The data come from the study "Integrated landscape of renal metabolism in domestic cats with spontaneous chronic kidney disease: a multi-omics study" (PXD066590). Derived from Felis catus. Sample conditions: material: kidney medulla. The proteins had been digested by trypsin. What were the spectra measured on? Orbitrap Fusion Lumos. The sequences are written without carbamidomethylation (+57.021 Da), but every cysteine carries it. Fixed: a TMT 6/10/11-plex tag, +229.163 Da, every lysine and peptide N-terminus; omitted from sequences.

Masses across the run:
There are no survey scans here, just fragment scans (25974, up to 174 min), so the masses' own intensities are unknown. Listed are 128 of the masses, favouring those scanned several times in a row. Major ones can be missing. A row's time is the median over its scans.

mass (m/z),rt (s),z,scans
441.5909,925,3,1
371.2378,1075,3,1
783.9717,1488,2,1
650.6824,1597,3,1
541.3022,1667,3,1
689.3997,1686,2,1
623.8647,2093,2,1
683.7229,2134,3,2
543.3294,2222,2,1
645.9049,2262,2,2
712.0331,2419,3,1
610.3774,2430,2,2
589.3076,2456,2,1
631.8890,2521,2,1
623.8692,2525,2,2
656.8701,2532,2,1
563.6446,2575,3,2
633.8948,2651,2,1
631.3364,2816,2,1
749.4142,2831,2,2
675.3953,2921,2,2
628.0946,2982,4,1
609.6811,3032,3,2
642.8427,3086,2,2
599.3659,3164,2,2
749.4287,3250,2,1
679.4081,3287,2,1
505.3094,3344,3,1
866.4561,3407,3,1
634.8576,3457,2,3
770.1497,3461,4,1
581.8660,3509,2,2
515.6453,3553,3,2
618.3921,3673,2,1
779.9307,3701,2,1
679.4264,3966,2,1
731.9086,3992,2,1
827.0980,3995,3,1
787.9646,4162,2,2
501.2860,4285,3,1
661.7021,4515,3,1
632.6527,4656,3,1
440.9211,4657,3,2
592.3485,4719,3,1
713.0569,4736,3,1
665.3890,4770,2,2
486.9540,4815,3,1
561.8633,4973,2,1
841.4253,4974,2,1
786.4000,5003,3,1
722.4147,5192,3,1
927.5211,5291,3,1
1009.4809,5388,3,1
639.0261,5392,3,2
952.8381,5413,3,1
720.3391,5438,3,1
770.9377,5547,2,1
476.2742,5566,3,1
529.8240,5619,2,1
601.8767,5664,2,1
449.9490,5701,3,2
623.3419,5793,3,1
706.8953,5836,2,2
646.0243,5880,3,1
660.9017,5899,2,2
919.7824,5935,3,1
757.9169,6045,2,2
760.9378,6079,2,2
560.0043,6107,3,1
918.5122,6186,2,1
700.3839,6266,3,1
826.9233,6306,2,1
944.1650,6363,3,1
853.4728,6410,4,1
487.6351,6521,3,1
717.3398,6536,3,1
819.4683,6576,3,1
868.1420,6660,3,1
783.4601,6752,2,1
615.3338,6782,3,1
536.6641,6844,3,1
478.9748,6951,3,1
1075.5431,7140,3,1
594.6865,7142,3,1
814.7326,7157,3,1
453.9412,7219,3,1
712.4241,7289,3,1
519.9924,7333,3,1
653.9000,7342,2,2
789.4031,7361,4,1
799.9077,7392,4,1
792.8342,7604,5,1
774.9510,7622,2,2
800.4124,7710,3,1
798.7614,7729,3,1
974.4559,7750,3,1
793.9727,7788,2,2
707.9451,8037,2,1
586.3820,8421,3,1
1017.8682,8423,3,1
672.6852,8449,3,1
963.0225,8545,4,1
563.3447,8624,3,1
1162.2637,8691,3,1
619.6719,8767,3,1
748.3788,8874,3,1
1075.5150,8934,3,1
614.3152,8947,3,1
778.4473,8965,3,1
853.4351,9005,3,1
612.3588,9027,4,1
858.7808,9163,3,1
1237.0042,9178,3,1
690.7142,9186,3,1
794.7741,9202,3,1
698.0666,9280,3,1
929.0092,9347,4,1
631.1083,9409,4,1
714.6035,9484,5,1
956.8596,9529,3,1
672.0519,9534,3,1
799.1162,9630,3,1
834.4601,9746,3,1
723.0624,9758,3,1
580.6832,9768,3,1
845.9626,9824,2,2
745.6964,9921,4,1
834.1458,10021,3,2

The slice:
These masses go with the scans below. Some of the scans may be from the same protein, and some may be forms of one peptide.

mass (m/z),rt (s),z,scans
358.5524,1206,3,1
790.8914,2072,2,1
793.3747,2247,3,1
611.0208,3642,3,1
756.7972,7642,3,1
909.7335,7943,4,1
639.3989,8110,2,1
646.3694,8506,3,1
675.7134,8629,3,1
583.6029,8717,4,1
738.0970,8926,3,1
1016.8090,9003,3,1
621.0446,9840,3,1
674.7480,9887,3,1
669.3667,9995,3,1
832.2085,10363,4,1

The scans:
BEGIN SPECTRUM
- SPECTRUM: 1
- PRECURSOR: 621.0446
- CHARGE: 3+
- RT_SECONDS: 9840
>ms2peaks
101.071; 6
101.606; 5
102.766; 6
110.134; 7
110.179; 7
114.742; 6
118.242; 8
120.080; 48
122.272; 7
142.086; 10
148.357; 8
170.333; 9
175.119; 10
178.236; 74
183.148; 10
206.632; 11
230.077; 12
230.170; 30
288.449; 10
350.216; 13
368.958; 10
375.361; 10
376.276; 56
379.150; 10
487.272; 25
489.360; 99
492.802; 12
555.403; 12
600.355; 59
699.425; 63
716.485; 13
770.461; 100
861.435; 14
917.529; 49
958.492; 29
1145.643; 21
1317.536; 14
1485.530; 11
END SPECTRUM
Sequences that fit:
- EQLVAFLDNLLK [confident]
Source protein: Anticodon-binding domain-containing protein (POLG2, A0ABI7ZVP6)
Annotation:
m/z 101.071: Imm-Q
m/z 120.080: Imm-F
m/z 230.077: int(DN)
m/z 230.170: intact tag
m/z 376.276: y1
m/z 487.272: b2
m/z 489.360: y2
m/z 600.355: b3
m/z 699.425: b4
m/z 716.485: y4
m/z 770.461: b5
m/z 917.529: b6
m/z 1145.643: b8

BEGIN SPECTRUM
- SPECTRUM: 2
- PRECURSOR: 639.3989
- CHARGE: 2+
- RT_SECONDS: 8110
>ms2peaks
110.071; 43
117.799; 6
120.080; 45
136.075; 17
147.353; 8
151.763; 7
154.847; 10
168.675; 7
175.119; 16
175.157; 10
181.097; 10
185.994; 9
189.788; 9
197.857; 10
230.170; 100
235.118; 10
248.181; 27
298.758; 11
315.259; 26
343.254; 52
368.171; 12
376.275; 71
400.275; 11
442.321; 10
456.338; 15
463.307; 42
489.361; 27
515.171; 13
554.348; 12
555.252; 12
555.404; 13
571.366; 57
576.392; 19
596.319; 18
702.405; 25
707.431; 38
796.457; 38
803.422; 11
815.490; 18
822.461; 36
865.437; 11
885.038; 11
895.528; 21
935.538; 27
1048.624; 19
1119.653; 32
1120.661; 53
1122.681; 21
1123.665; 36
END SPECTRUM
Sequences that fit:
- LLDMLSK [fairly confident]
Source protein: Ankyrin repeat and FYVE domain containing 1 (ANKFY1, A0ABI7XGR6)
Annotation:
m/z 230.170: intact tag
m/z 315.259: a1
m/z 343.254: b1
m/z 376.275: y1
m/z 456.338: b2
m/z 463.307: y2
m/z 571.366: b3
m/z 576.392: y3
m/z 702.405: b4
m/z 707.431: y4
m/z 815.490: b5
m/z 822.461: y5
m/z 935.538: y6

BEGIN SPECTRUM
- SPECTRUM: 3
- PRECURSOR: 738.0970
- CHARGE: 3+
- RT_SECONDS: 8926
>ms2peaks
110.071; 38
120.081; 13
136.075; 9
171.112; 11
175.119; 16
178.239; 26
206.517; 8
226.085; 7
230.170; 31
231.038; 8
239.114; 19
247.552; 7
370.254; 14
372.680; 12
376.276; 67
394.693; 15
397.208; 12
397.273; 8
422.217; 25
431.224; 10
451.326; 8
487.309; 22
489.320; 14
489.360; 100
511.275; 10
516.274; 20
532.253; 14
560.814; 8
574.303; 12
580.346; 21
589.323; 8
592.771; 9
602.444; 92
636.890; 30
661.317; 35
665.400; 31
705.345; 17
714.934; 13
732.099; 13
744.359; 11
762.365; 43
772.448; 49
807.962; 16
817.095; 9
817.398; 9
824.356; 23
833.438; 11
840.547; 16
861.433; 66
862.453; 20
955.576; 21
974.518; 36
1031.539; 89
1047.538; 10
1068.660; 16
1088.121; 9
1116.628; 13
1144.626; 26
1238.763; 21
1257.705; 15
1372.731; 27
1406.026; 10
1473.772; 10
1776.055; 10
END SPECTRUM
Sequences that fit:
- GVCDTVLGLLDTHLIK [confident]
Source protein: 14-3-3 domain-containing protein (SFN, A0ABI8A695)
Annotation:
m/z 110.071: Imm-H
m/z 171.112: int(LG)
m/z 230.170: intact tag
m/z 239.114: int(TH)
m/z 370.254: y4 2+
m/z 376.276: y1
m/z 489.360: y2
m/z 602.444: y3
m/z 661.317: b4
m/z 732.099: parent-H2O 3+
m/z 744.359: b5-H2O
m/z 762.365: b5
m/z 833.438: a6
m/z 840.547: y5
m/z 861.433: b6
m/z 955.576: y6
m/z 974.518: b7
m/z 1031.539: b8
m/z 1068.660: y7
m/z 1116.628: a9
m/z 1144.626: b9
m/z 1238.763: y9
m/z 1257.705: b10
m/z 1372.731: b11
m/z 1473.772: b12

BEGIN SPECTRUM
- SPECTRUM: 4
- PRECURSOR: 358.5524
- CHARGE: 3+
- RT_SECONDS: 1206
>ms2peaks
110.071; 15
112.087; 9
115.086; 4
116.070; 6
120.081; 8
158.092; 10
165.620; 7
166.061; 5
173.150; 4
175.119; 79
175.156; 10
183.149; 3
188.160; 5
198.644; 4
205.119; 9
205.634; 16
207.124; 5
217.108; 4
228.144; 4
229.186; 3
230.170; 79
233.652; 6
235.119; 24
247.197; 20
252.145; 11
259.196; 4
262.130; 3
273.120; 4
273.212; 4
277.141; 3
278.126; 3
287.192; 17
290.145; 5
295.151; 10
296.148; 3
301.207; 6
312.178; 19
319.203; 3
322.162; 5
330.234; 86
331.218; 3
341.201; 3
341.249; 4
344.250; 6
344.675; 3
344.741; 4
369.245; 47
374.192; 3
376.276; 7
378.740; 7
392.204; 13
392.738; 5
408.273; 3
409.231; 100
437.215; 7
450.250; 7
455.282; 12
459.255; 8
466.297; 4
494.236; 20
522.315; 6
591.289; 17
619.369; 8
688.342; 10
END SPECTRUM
Sequences that fit:
- QPPLPHR [confident]
Source protein: K Homology domain-containing protein (KHDRBS1, A0ABI8AL60)
Annotation:
m/z 110.071: Imm-H
m/z 112.087: Imm-R-NH3
m/z 158.092: y1-NH3
m/z 175.119: y1
m/z 205.119: y3 2+
m/z 207.124: int(PH-CO)
m/z 230.170: intact tag
m/z 235.119: int(PH)
m/z 295.151: y2-NH3
m/z 312.178: y2
m/z 330.234: a1
m/z 392.204: y3-NH3
m/z 409.231: y3
m/z 455.282: b2
m/z 522.315: y4
m/z 619.369: y5

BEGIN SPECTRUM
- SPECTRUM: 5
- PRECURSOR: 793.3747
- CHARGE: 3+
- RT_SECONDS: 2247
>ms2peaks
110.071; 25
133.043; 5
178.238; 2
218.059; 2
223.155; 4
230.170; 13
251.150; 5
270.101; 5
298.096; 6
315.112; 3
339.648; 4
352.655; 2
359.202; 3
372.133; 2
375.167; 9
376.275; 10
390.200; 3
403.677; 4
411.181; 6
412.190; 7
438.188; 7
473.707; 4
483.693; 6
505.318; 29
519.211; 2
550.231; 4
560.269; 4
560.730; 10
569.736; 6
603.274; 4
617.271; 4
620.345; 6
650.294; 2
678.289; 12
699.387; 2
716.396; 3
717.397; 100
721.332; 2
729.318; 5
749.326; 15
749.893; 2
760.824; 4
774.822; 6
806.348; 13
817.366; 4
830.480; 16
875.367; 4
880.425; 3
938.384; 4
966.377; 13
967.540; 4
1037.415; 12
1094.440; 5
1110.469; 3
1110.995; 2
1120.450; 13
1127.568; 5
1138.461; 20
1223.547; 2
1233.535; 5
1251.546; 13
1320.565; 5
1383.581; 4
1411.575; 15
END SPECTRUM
Sequences that fit:
- CCQAGCATICHLPDEK [confident]
Source protein: WAP four-disulfide core domain protein 2 (WFDC2, A0ABI8A4Y9)
Annotation:
m/z 110.071: Imm-H
m/z 133.043: Imm-C(cam)
m/z 218.059: int(GC)
m/z 223.155: int(HL-CO)
m/z 230.170: intact tag
m/z 251.150: int(HL)
m/z 270.101: int(CH-CO)
m/z 298.096: int(CH)
m/z 359.202: y4 2+
m/z 375.167: int(TIC)
m/z 376.275: y1
m/z 390.200: b1
m/z 411.181: int(ICH)
m/z 505.318: y2
m/z 550.231: b2
m/z 620.345: y3
m/z 650.294: a3
m/z 678.289: b3
m/z 699.387: y4-H2O
m/z 717.397: y4
m/z 721.332: a4
m/z 749.326: b4
m/z 774.822: b11 2+
m/z 806.348: b5
m/z 830.480: y5
m/z 938.384: a6
m/z 966.377: b6
m/z 967.540: y6
m/z 1037.415: b7
m/z 1110.469: a8
m/z 1120.450: b8-H2O
m/z 1127.568: y7
m/z 1138.461: b8
m/z 1223.547: a9
m/z 1233.535: b9-H2O
m/z 1251.546: b9
m/z 1383.581: a10
m/z 1411.575: b10

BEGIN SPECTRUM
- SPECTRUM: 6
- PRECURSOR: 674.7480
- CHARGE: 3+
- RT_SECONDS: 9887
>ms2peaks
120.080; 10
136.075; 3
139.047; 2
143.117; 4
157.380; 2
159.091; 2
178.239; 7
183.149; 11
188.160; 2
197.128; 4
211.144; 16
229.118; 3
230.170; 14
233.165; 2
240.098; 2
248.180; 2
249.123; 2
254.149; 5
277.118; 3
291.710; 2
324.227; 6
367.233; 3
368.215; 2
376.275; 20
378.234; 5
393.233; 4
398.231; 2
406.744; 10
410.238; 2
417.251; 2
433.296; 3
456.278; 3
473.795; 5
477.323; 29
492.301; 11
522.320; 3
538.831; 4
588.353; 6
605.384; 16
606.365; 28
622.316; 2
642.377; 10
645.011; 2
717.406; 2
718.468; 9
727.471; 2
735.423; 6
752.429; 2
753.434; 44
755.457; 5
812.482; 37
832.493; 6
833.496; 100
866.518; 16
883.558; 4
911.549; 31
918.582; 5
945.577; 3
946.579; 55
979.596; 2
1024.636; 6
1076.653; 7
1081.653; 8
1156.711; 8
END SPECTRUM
Sequences that fit:
- YVILDIPLLFETK [confident]
Source protein: Dephospho-CoA kinase domain containing (DCAKD, A0ABI7WYV4)
Annotation:
m/z 120.080: Imm-F
m/z 136.075: Imm-Y
m/z 183.149: int(IP-CO)
m/z 211.144: int(IP)
m/z 229.118: int(LD)
m/z 230.170: intact tag
m/z 249.123: int(FE-CO)
m/z 277.118: int(FE)
m/z 324.227: int(IPL)
m/z 368.215: y4-H2O 2+
m/z 376.275: y1
m/z 393.233: b1
m/z 477.323: y2
m/z 492.301: b2
m/z 538.831: y7 2+
m/z 588.353: y3-H2O
m/z 605.384: b3
m/z 606.365: y3
m/z 718.468: b4
m/z 735.423: y4-H2O
m/z 753.434: y4
m/z 833.496: b5
m/z 866.518: y5
m/z 918.582: a6
m/z 946.579: b6
m/z 979.596: y6
m/z 1076.653: y7
m/z 1156.711: b8

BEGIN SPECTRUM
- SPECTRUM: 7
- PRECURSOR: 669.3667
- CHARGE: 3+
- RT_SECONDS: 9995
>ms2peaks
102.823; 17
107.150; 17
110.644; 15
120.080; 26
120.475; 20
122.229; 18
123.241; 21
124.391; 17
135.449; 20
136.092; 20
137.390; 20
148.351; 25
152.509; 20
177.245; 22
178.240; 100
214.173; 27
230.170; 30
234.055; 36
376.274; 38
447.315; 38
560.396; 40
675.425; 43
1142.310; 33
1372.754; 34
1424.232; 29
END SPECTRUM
Sequences that fit: not identified

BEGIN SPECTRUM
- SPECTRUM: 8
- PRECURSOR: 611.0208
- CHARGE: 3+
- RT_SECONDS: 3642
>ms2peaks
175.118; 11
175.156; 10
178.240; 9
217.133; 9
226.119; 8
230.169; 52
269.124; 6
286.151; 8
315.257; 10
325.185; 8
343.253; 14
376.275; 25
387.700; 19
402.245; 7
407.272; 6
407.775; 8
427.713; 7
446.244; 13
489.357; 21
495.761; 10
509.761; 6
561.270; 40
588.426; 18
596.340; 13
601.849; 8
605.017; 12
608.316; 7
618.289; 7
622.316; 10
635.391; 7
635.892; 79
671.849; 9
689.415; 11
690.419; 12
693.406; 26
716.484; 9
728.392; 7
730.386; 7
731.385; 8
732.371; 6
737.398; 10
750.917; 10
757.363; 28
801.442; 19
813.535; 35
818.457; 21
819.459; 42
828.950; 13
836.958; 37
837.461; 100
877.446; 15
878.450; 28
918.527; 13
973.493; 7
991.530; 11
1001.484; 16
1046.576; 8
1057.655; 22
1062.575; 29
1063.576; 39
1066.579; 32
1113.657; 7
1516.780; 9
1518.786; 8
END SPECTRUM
Sequences that fit:
- TDDGRPFPQVIK [confident]
Source protein: Fructose-bisphosphate aldolase (ALDOA, A0ABI7ZTN8)
Annotation:
m/z 230.169: intact tag
m/z 325.185: int(PQV)
m/z 376.275: y1
m/z 387.700: b5 2+
m/z 407.272: y5 2+
m/z 427.713: b6-NH3 2+
m/z 446.244: b2
m/z 489.357: y2
m/z 509.761: b7 2+
m/z 561.270: b3
m/z 588.426: y3
m/z 605.017: parent-H2O 3+
m/z 618.289: b4
m/z 622.316: b9 2+
m/z 635.892: y9 2+
m/z 671.849: b10 2+
m/z 693.406: y10 2+
m/z 716.484: y4
m/z 728.392: b11 2+
m/z 750.917: y11 2+
m/z 757.363: b5-NH3
m/z 813.535: y5
m/z 1001.484: b7-NH3
m/z 1057.655: y7

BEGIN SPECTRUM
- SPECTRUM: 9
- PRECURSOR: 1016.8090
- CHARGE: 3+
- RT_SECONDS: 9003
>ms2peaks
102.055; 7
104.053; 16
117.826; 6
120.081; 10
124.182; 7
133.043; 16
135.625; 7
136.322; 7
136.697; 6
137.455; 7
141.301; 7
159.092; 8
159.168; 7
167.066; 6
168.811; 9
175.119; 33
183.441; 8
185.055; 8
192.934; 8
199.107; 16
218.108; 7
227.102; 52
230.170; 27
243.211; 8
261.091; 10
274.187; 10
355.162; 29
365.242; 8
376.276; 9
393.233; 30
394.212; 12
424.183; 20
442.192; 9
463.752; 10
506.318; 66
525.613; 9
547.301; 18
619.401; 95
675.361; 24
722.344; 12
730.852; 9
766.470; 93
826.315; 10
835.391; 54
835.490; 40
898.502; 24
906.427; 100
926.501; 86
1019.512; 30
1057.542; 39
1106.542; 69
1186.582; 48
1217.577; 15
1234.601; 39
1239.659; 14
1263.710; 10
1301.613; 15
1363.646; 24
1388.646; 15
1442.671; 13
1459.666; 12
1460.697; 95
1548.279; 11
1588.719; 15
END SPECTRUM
Sequences that fit:
- YLLFCMEN(deam)SAEPEQSLACQCLVR [confident]
Source protein: Beta-lactoglobulin (LGB, P02754, Bos taurus), a common contaminant
Annotation:
m/z 102.055: Imm-E
m/z 104.053: Imm-M
m/z 120.081: Imm-F
m/z 133.043: Imm-C(cam)
m/z 175.119: y1
m/z 199.107: int(EP-CO)
m/z 227.102: int(EP)
m/z 230.170: intact tag
m/z 261.091: int(ME)
m/z 274.187: y2
m/z 355.162: int(PEQ)
m/z 365.242: a1
m/z 393.233: b1
m/z 442.192: int(PEQS)
m/z 506.318: b2
m/z 547.301: y4
m/z 619.401: b3
m/z 675.361: y5
m/z 722.344: y12-NH3 2+
m/z 730.852: y12 2+
m/z 766.470: b4
m/z 835.391: y6
m/z 898.502: a5
m/z 906.427: y7
m/z 926.501: b5
m/z 1019.512: y8
m/z 1057.542: b6
m/z 1106.542: y9
m/z 1186.582: b7
m/z 1217.577: y10-NH3
m/z 1234.601: y10
m/z 1301.613: b8
m/z 1363.646: y11
m/z 1388.646: b9
m/z 1459.666: b10
m/z 1460.697: y12
m/z 1588.719: b11

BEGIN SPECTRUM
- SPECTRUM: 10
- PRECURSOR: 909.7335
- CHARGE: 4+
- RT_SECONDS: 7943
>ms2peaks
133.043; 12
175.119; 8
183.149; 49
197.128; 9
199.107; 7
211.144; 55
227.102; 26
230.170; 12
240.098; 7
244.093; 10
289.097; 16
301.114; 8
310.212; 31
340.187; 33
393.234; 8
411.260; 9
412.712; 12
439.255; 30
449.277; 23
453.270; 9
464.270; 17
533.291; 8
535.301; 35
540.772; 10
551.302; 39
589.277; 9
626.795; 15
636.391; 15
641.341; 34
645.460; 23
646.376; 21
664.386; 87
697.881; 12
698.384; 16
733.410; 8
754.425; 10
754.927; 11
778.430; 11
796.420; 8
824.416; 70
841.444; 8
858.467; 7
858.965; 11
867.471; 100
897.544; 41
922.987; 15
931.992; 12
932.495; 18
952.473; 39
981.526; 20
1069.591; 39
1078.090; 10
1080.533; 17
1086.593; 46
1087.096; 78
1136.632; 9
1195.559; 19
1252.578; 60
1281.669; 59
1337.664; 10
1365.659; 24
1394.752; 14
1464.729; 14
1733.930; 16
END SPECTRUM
Sequences that fit:
- YASICQQN(deam)GIVPIVEPEILPDGDHDLKR [confident]
Source protein: Fructose-bisphosphate aldolase (ALDOA, A0ABI7ZTN8)
Annotation:
m/z 133.043: Imm-C(cam)
m/z 175.119: y1
m/z 183.149: int(PI-CO)
m/z 197.128: int(VP)
m/z 199.107: int(EP-CO)
m/z 211.144: int(PI)
m/z 227.102: int(EP)
m/z 230.170: intact tag
m/z 244.093: int(QN(deam))
m/z 289.097: int(CQ)
m/z 301.114: int(QN(deam)G)
m/z 310.212: int(IVP)
m/z 340.187: int(PEI)
m/z 393.234: b1
m/z 439.255: int(PIVE)
m/z 449.277: y5 2+
m/z 453.270: int(PEIL)
m/z 464.270: b2
m/z 533.291: b3-H2O
m/z 535.301: y7 2+
m/z 551.302: b3
m/z 636.391: a4
m/z 641.341: y9 2+
m/z 645.460: y3
m/z 646.376: b4-H2O
m/z 664.386: b4
m/z 697.881: y10 2+
m/z 698.384: y10 2+ 13C
m/z 754.425: y11 2+
m/z 754.927: y11 2+ 13C
m/z 796.420: a5
m/z 824.416: b5
m/z 858.467: y13-H2O 2+
m/z 858.965: y13-NH3 2+
m/z 867.471: y13 2+
m/z 897.544: y5
m/z 922.987: y14-H2O 2+
m/z 931.992: y14 2+
m/z 932.495: y14 2+ 13C
m/z 952.473: b6
m/z 981.526: y15 2+
m/z 1069.591: y7
m/z 1078.090: y17-NH3 2+
m/z 1080.533: b7
m/z 1086.593: y17 2+
m/z 1087.096: y17 2+ 13C
m/z 1195.559: b8
m/z 1252.578: b9
m/z 1281.669: y9
m/z 1337.664: a10
m/z 1365.659: b10
m/z 1394.752: y10
m/z 1464.729: b11
m/z 1733.930: y13

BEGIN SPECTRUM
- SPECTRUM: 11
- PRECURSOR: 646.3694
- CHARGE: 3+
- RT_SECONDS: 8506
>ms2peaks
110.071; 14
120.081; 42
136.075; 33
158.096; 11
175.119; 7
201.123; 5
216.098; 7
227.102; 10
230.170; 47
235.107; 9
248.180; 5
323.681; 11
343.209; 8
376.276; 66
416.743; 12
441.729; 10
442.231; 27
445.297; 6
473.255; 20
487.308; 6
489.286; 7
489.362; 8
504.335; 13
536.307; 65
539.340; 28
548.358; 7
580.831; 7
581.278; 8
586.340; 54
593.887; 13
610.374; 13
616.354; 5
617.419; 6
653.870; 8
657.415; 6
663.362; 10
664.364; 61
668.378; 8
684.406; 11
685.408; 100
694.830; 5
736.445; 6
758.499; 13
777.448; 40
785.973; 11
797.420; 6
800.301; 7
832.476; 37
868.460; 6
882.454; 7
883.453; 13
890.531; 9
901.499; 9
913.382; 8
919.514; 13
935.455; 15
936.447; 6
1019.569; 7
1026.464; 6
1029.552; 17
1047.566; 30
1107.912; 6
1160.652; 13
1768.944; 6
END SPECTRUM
Sequences that fit:
- NELVFSQLLQCK [confident]
Source protein: Ankyrin repeat and FYVE domain containing 1 (ANKFY1, A0ABI7XGR6)
Annotation:
m/z 120.081: Imm-F
m/z 216.098: int(SQ)
m/z 230.170: intact tag
m/z 235.107: int(FS)
m/z 376.276: y1
m/z 473.255: b2
m/z 536.307: y2
m/z 586.340: b3
m/z 657.415: a4
m/z 664.364: y3
m/z 668.378: b4-NH3
m/z 685.408: b4
m/z 777.448: y4
m/z 832.476: b5
m/z 890.531: y5
m/z 901.499: b6-H2O
m/z 919.514: b6
m/z 1019.569: a7
m/z 1029.552: b7-H2O
m/z 1047.566: b7
m/z 1160.652: b8

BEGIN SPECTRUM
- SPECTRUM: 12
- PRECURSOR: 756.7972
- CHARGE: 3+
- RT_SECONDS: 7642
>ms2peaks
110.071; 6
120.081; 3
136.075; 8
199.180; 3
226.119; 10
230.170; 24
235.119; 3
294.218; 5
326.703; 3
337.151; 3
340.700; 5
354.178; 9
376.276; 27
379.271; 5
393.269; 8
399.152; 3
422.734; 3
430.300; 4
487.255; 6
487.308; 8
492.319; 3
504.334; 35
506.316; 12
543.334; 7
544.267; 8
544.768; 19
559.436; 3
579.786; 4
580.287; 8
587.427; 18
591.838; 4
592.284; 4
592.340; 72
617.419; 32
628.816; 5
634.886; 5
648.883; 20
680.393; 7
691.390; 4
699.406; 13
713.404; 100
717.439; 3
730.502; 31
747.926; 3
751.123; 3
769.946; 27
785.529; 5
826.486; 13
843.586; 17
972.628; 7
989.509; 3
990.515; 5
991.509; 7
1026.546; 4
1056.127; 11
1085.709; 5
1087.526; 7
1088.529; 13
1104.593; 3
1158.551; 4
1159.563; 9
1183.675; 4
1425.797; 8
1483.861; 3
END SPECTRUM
Sequences that fit:
- KPTPEGDLEILLQK [confident]
Source protein: Beta-lactoglobulin (LGB, P02754, Bos taurus), a common contaminant
Annotation:
m/z 230.170: intact tag
m/z 294.218: b1 2+
m/z 376.276: y1
m/z 393.269: b3 2+
m/z 399.152: int(PEGD)
m/z 487.308: y2-NH3
m/z 504.334: y2
m/z 506.316: b5 2+
m/z 559.436: a1
m/z 587.427: b1
m/z 592.340: b7 2+
m/z 617.419: y3
m/z 648.883: b8 2+
m/z 713.404: b9 2+
m/z 730.502: y4
m/z 751.123: parent-NH3 3+
m/z 769.946: b10 2+
m/z 785.529: b3
m/z 826.486: b11 2+
m/z 843.586: y5
m/z 972.628: y6
m/z 1085.709: y7
m/z 1183.675: b7
m/z 1425.797: b9
m/z 1483.861: y11

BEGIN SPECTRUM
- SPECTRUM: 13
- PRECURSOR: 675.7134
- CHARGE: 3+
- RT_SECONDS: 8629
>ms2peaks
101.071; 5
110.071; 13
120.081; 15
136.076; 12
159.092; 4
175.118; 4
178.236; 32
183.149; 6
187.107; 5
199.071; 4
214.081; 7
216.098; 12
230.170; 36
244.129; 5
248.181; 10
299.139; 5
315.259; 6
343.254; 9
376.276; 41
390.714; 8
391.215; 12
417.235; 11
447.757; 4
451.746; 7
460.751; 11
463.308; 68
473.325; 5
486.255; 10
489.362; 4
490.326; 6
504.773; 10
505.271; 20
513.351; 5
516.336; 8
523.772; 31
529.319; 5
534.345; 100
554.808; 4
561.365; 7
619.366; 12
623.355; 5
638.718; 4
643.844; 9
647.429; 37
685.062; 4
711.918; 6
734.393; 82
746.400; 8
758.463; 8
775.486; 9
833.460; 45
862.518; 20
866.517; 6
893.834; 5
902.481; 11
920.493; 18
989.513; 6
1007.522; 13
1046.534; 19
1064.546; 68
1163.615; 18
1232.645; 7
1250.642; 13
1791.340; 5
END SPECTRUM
Sequences that fit:
- IFEDVSSGVSQLASK [confident]
Source protein: Arf-GAP domain-containing protein (ARFGAP1, A0ABI7WFX5)
Annotation:
m/z 101.071: Imm-Q
m/z 120.081: Imm-F
m/z 187.107: int(VS)
m/z 216.098: int(SQ)
m/z 230.170: intact tag
m/z 244.129: int(SGV)
m/z 315.259: a1
m/z 343.254: b1
m/z 376.276: y1
m/z 463.308: y2
m/z 490.326: b2
m/z 516.336: y3-H2O
m/z 534.345: y3
m/z 619.366: b3
m/z 647.429: y4
m/z 734.393: b4
m/z 758.463: y5-NH3
m/z 775.486: y5
m/z 833.460: b5
m/z 862.518: y6
m/z 902.481: b6-H2O
m/z 920.493: b6
m/z 989.513: b7-H2O
m/z 1007.522: b7
m/z 1046.534: b8-H2O
m/z 1064.546: b8
m/z 1163.615: b9
m/z 1232.645: b10-H2O
m/z 1250.642: b10

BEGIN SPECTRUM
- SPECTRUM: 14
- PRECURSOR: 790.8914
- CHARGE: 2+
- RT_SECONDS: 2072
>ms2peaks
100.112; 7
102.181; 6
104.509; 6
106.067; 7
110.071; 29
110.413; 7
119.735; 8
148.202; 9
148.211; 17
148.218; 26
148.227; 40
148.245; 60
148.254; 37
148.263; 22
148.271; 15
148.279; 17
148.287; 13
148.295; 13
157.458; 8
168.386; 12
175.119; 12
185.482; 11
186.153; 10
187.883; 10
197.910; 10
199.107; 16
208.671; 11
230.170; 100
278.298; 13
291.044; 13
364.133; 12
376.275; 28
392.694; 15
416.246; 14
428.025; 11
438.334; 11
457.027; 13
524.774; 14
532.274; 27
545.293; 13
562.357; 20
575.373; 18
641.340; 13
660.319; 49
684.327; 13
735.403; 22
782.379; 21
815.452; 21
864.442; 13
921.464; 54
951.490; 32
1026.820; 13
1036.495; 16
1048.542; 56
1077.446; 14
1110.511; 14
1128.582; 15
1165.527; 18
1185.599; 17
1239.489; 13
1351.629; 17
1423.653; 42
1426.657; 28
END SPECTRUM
Sequences that fit:
- WEN(deam)GECAQK [confident]
Source protein: Beta-lactoglobulin (LGB, P02754, Bos taurus), a common contaminant
Annotation:
m/z 230.170: intact tag
m/z 376.275: y1
m/z 416.246: b1
m/z 545.293: b2
m/z 575.373: y3
m/z 660.319: b3
m/z 735.403: y4
m/z 782.379: parent-NH3 2+
m/z 864.442: y5
m/z 921.464: y6
m/z 1036.495: y7
m/z 1077.446: b7
m/z 1165.527: y8

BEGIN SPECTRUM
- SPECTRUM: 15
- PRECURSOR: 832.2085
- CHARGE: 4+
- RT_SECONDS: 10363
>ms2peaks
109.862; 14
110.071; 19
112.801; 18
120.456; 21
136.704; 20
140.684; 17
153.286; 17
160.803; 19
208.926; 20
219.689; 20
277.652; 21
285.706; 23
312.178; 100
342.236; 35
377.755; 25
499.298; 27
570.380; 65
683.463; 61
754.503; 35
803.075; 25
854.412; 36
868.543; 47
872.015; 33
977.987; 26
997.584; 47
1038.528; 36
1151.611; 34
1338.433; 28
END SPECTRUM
Sequences that fit: no confident match

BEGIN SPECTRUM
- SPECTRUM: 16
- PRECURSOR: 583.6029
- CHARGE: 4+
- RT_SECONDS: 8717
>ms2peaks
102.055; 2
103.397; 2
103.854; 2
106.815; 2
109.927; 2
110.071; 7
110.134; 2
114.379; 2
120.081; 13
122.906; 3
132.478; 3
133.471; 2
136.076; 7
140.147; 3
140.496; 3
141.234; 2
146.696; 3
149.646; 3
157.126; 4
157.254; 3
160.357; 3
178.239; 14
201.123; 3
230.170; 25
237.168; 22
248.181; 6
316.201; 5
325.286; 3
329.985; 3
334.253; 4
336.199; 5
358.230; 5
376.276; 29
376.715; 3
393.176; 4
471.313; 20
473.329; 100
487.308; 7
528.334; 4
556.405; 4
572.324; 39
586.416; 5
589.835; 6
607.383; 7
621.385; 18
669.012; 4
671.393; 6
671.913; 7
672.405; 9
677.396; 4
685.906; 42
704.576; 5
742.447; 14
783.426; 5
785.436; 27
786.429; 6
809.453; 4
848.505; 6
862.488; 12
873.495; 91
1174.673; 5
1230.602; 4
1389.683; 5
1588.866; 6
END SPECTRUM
Sequences that fit:
- GLGDVNVKELFDIPK [confident]
Source protein: Phosphoenolpyruvate carboxykinase, cytosolic [GTP] (PCK1, A0ABI7WKA3)
Annotation:
m/z 102.055: Imm-E
m/z 120.081: Imm-F
m/z 230.170: intact tag
m/z 237.168: y2 2+
m/z 376.276: y1
m/z 473.329: y2
m/z 487.308: int(KE)
m/z 572.324: b4
m/z 586.416: y3
m/z 621.385: b8 2+
m/z 671.393: b5
m/z 677.396: b9-NH3 2+
m/z 685.906: b9 2+
m/z 742.447: b10 2+
m/z 785.436: b6
m/z 848.505: y5
m/z 873.495: b12 2+

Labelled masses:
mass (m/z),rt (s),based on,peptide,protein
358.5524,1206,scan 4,QPPLPHR,KHDRBS1
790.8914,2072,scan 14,WEN(deam)GECAQK,"LGB of Bos taurus, a contaminant"
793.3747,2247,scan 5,CCQAGCATICHLPDEK,WFDC2
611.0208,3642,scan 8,TDDGRPFPQVIK,ALDOA
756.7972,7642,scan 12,KPTPEGDLEILLQK,"LGB of Bos taurus, a contaminant"
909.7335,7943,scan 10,YASICQQN(deam)GIVPIVEPEILPDGDHDLKR,ALDOA
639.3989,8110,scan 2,LLDMLSK,ANKFY1
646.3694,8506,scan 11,NELVFSQLLQCK,ANKFY1
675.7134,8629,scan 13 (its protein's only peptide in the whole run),IFEDVSSGVSQLASK,ARFGAP1 (rests on one peptide)
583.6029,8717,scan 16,GLGDVNVKELFDIPK,PCK1
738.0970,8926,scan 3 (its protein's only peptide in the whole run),GVCDTVLGLLDTHLIK,SFN (rests on one peptide)
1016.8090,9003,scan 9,YLLFCMEN(deam)SAEPEQSLACQCLVR,"LGB of Bos taurus, a contaminant"
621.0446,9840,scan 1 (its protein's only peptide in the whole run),EQLVAFLDNLLK,POLG2 (rests on one peptide)
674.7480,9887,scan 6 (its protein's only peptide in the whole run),YVILDIPLLFETK,DCAKD (rests on one peptide)
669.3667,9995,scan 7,unknown,-
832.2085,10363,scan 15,unknown,-

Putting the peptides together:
- Scans 2 and 11: 2 peptides of Ankyrin repeat and FYVE domain containing 1 (ANKFY1, A0ABI7XGR6). These scans cover residues 399-410 and 1107-1113 of its 1182 residues.
- Scans 8 and 10: 2 peptides of Fructose-bisphosphate aldolase (ALDOA, A0ABI7ZTN8). These scans cover residues 167-178 and 253-280 of its 443 residues.
- Scans 9, 12 and 14: 3 peptides of Beta-lactoglobulin (LGB, P02754, Bos taurus), a common contaminant. These scans cover residues 63-85 and 118-140 of its 178 residues.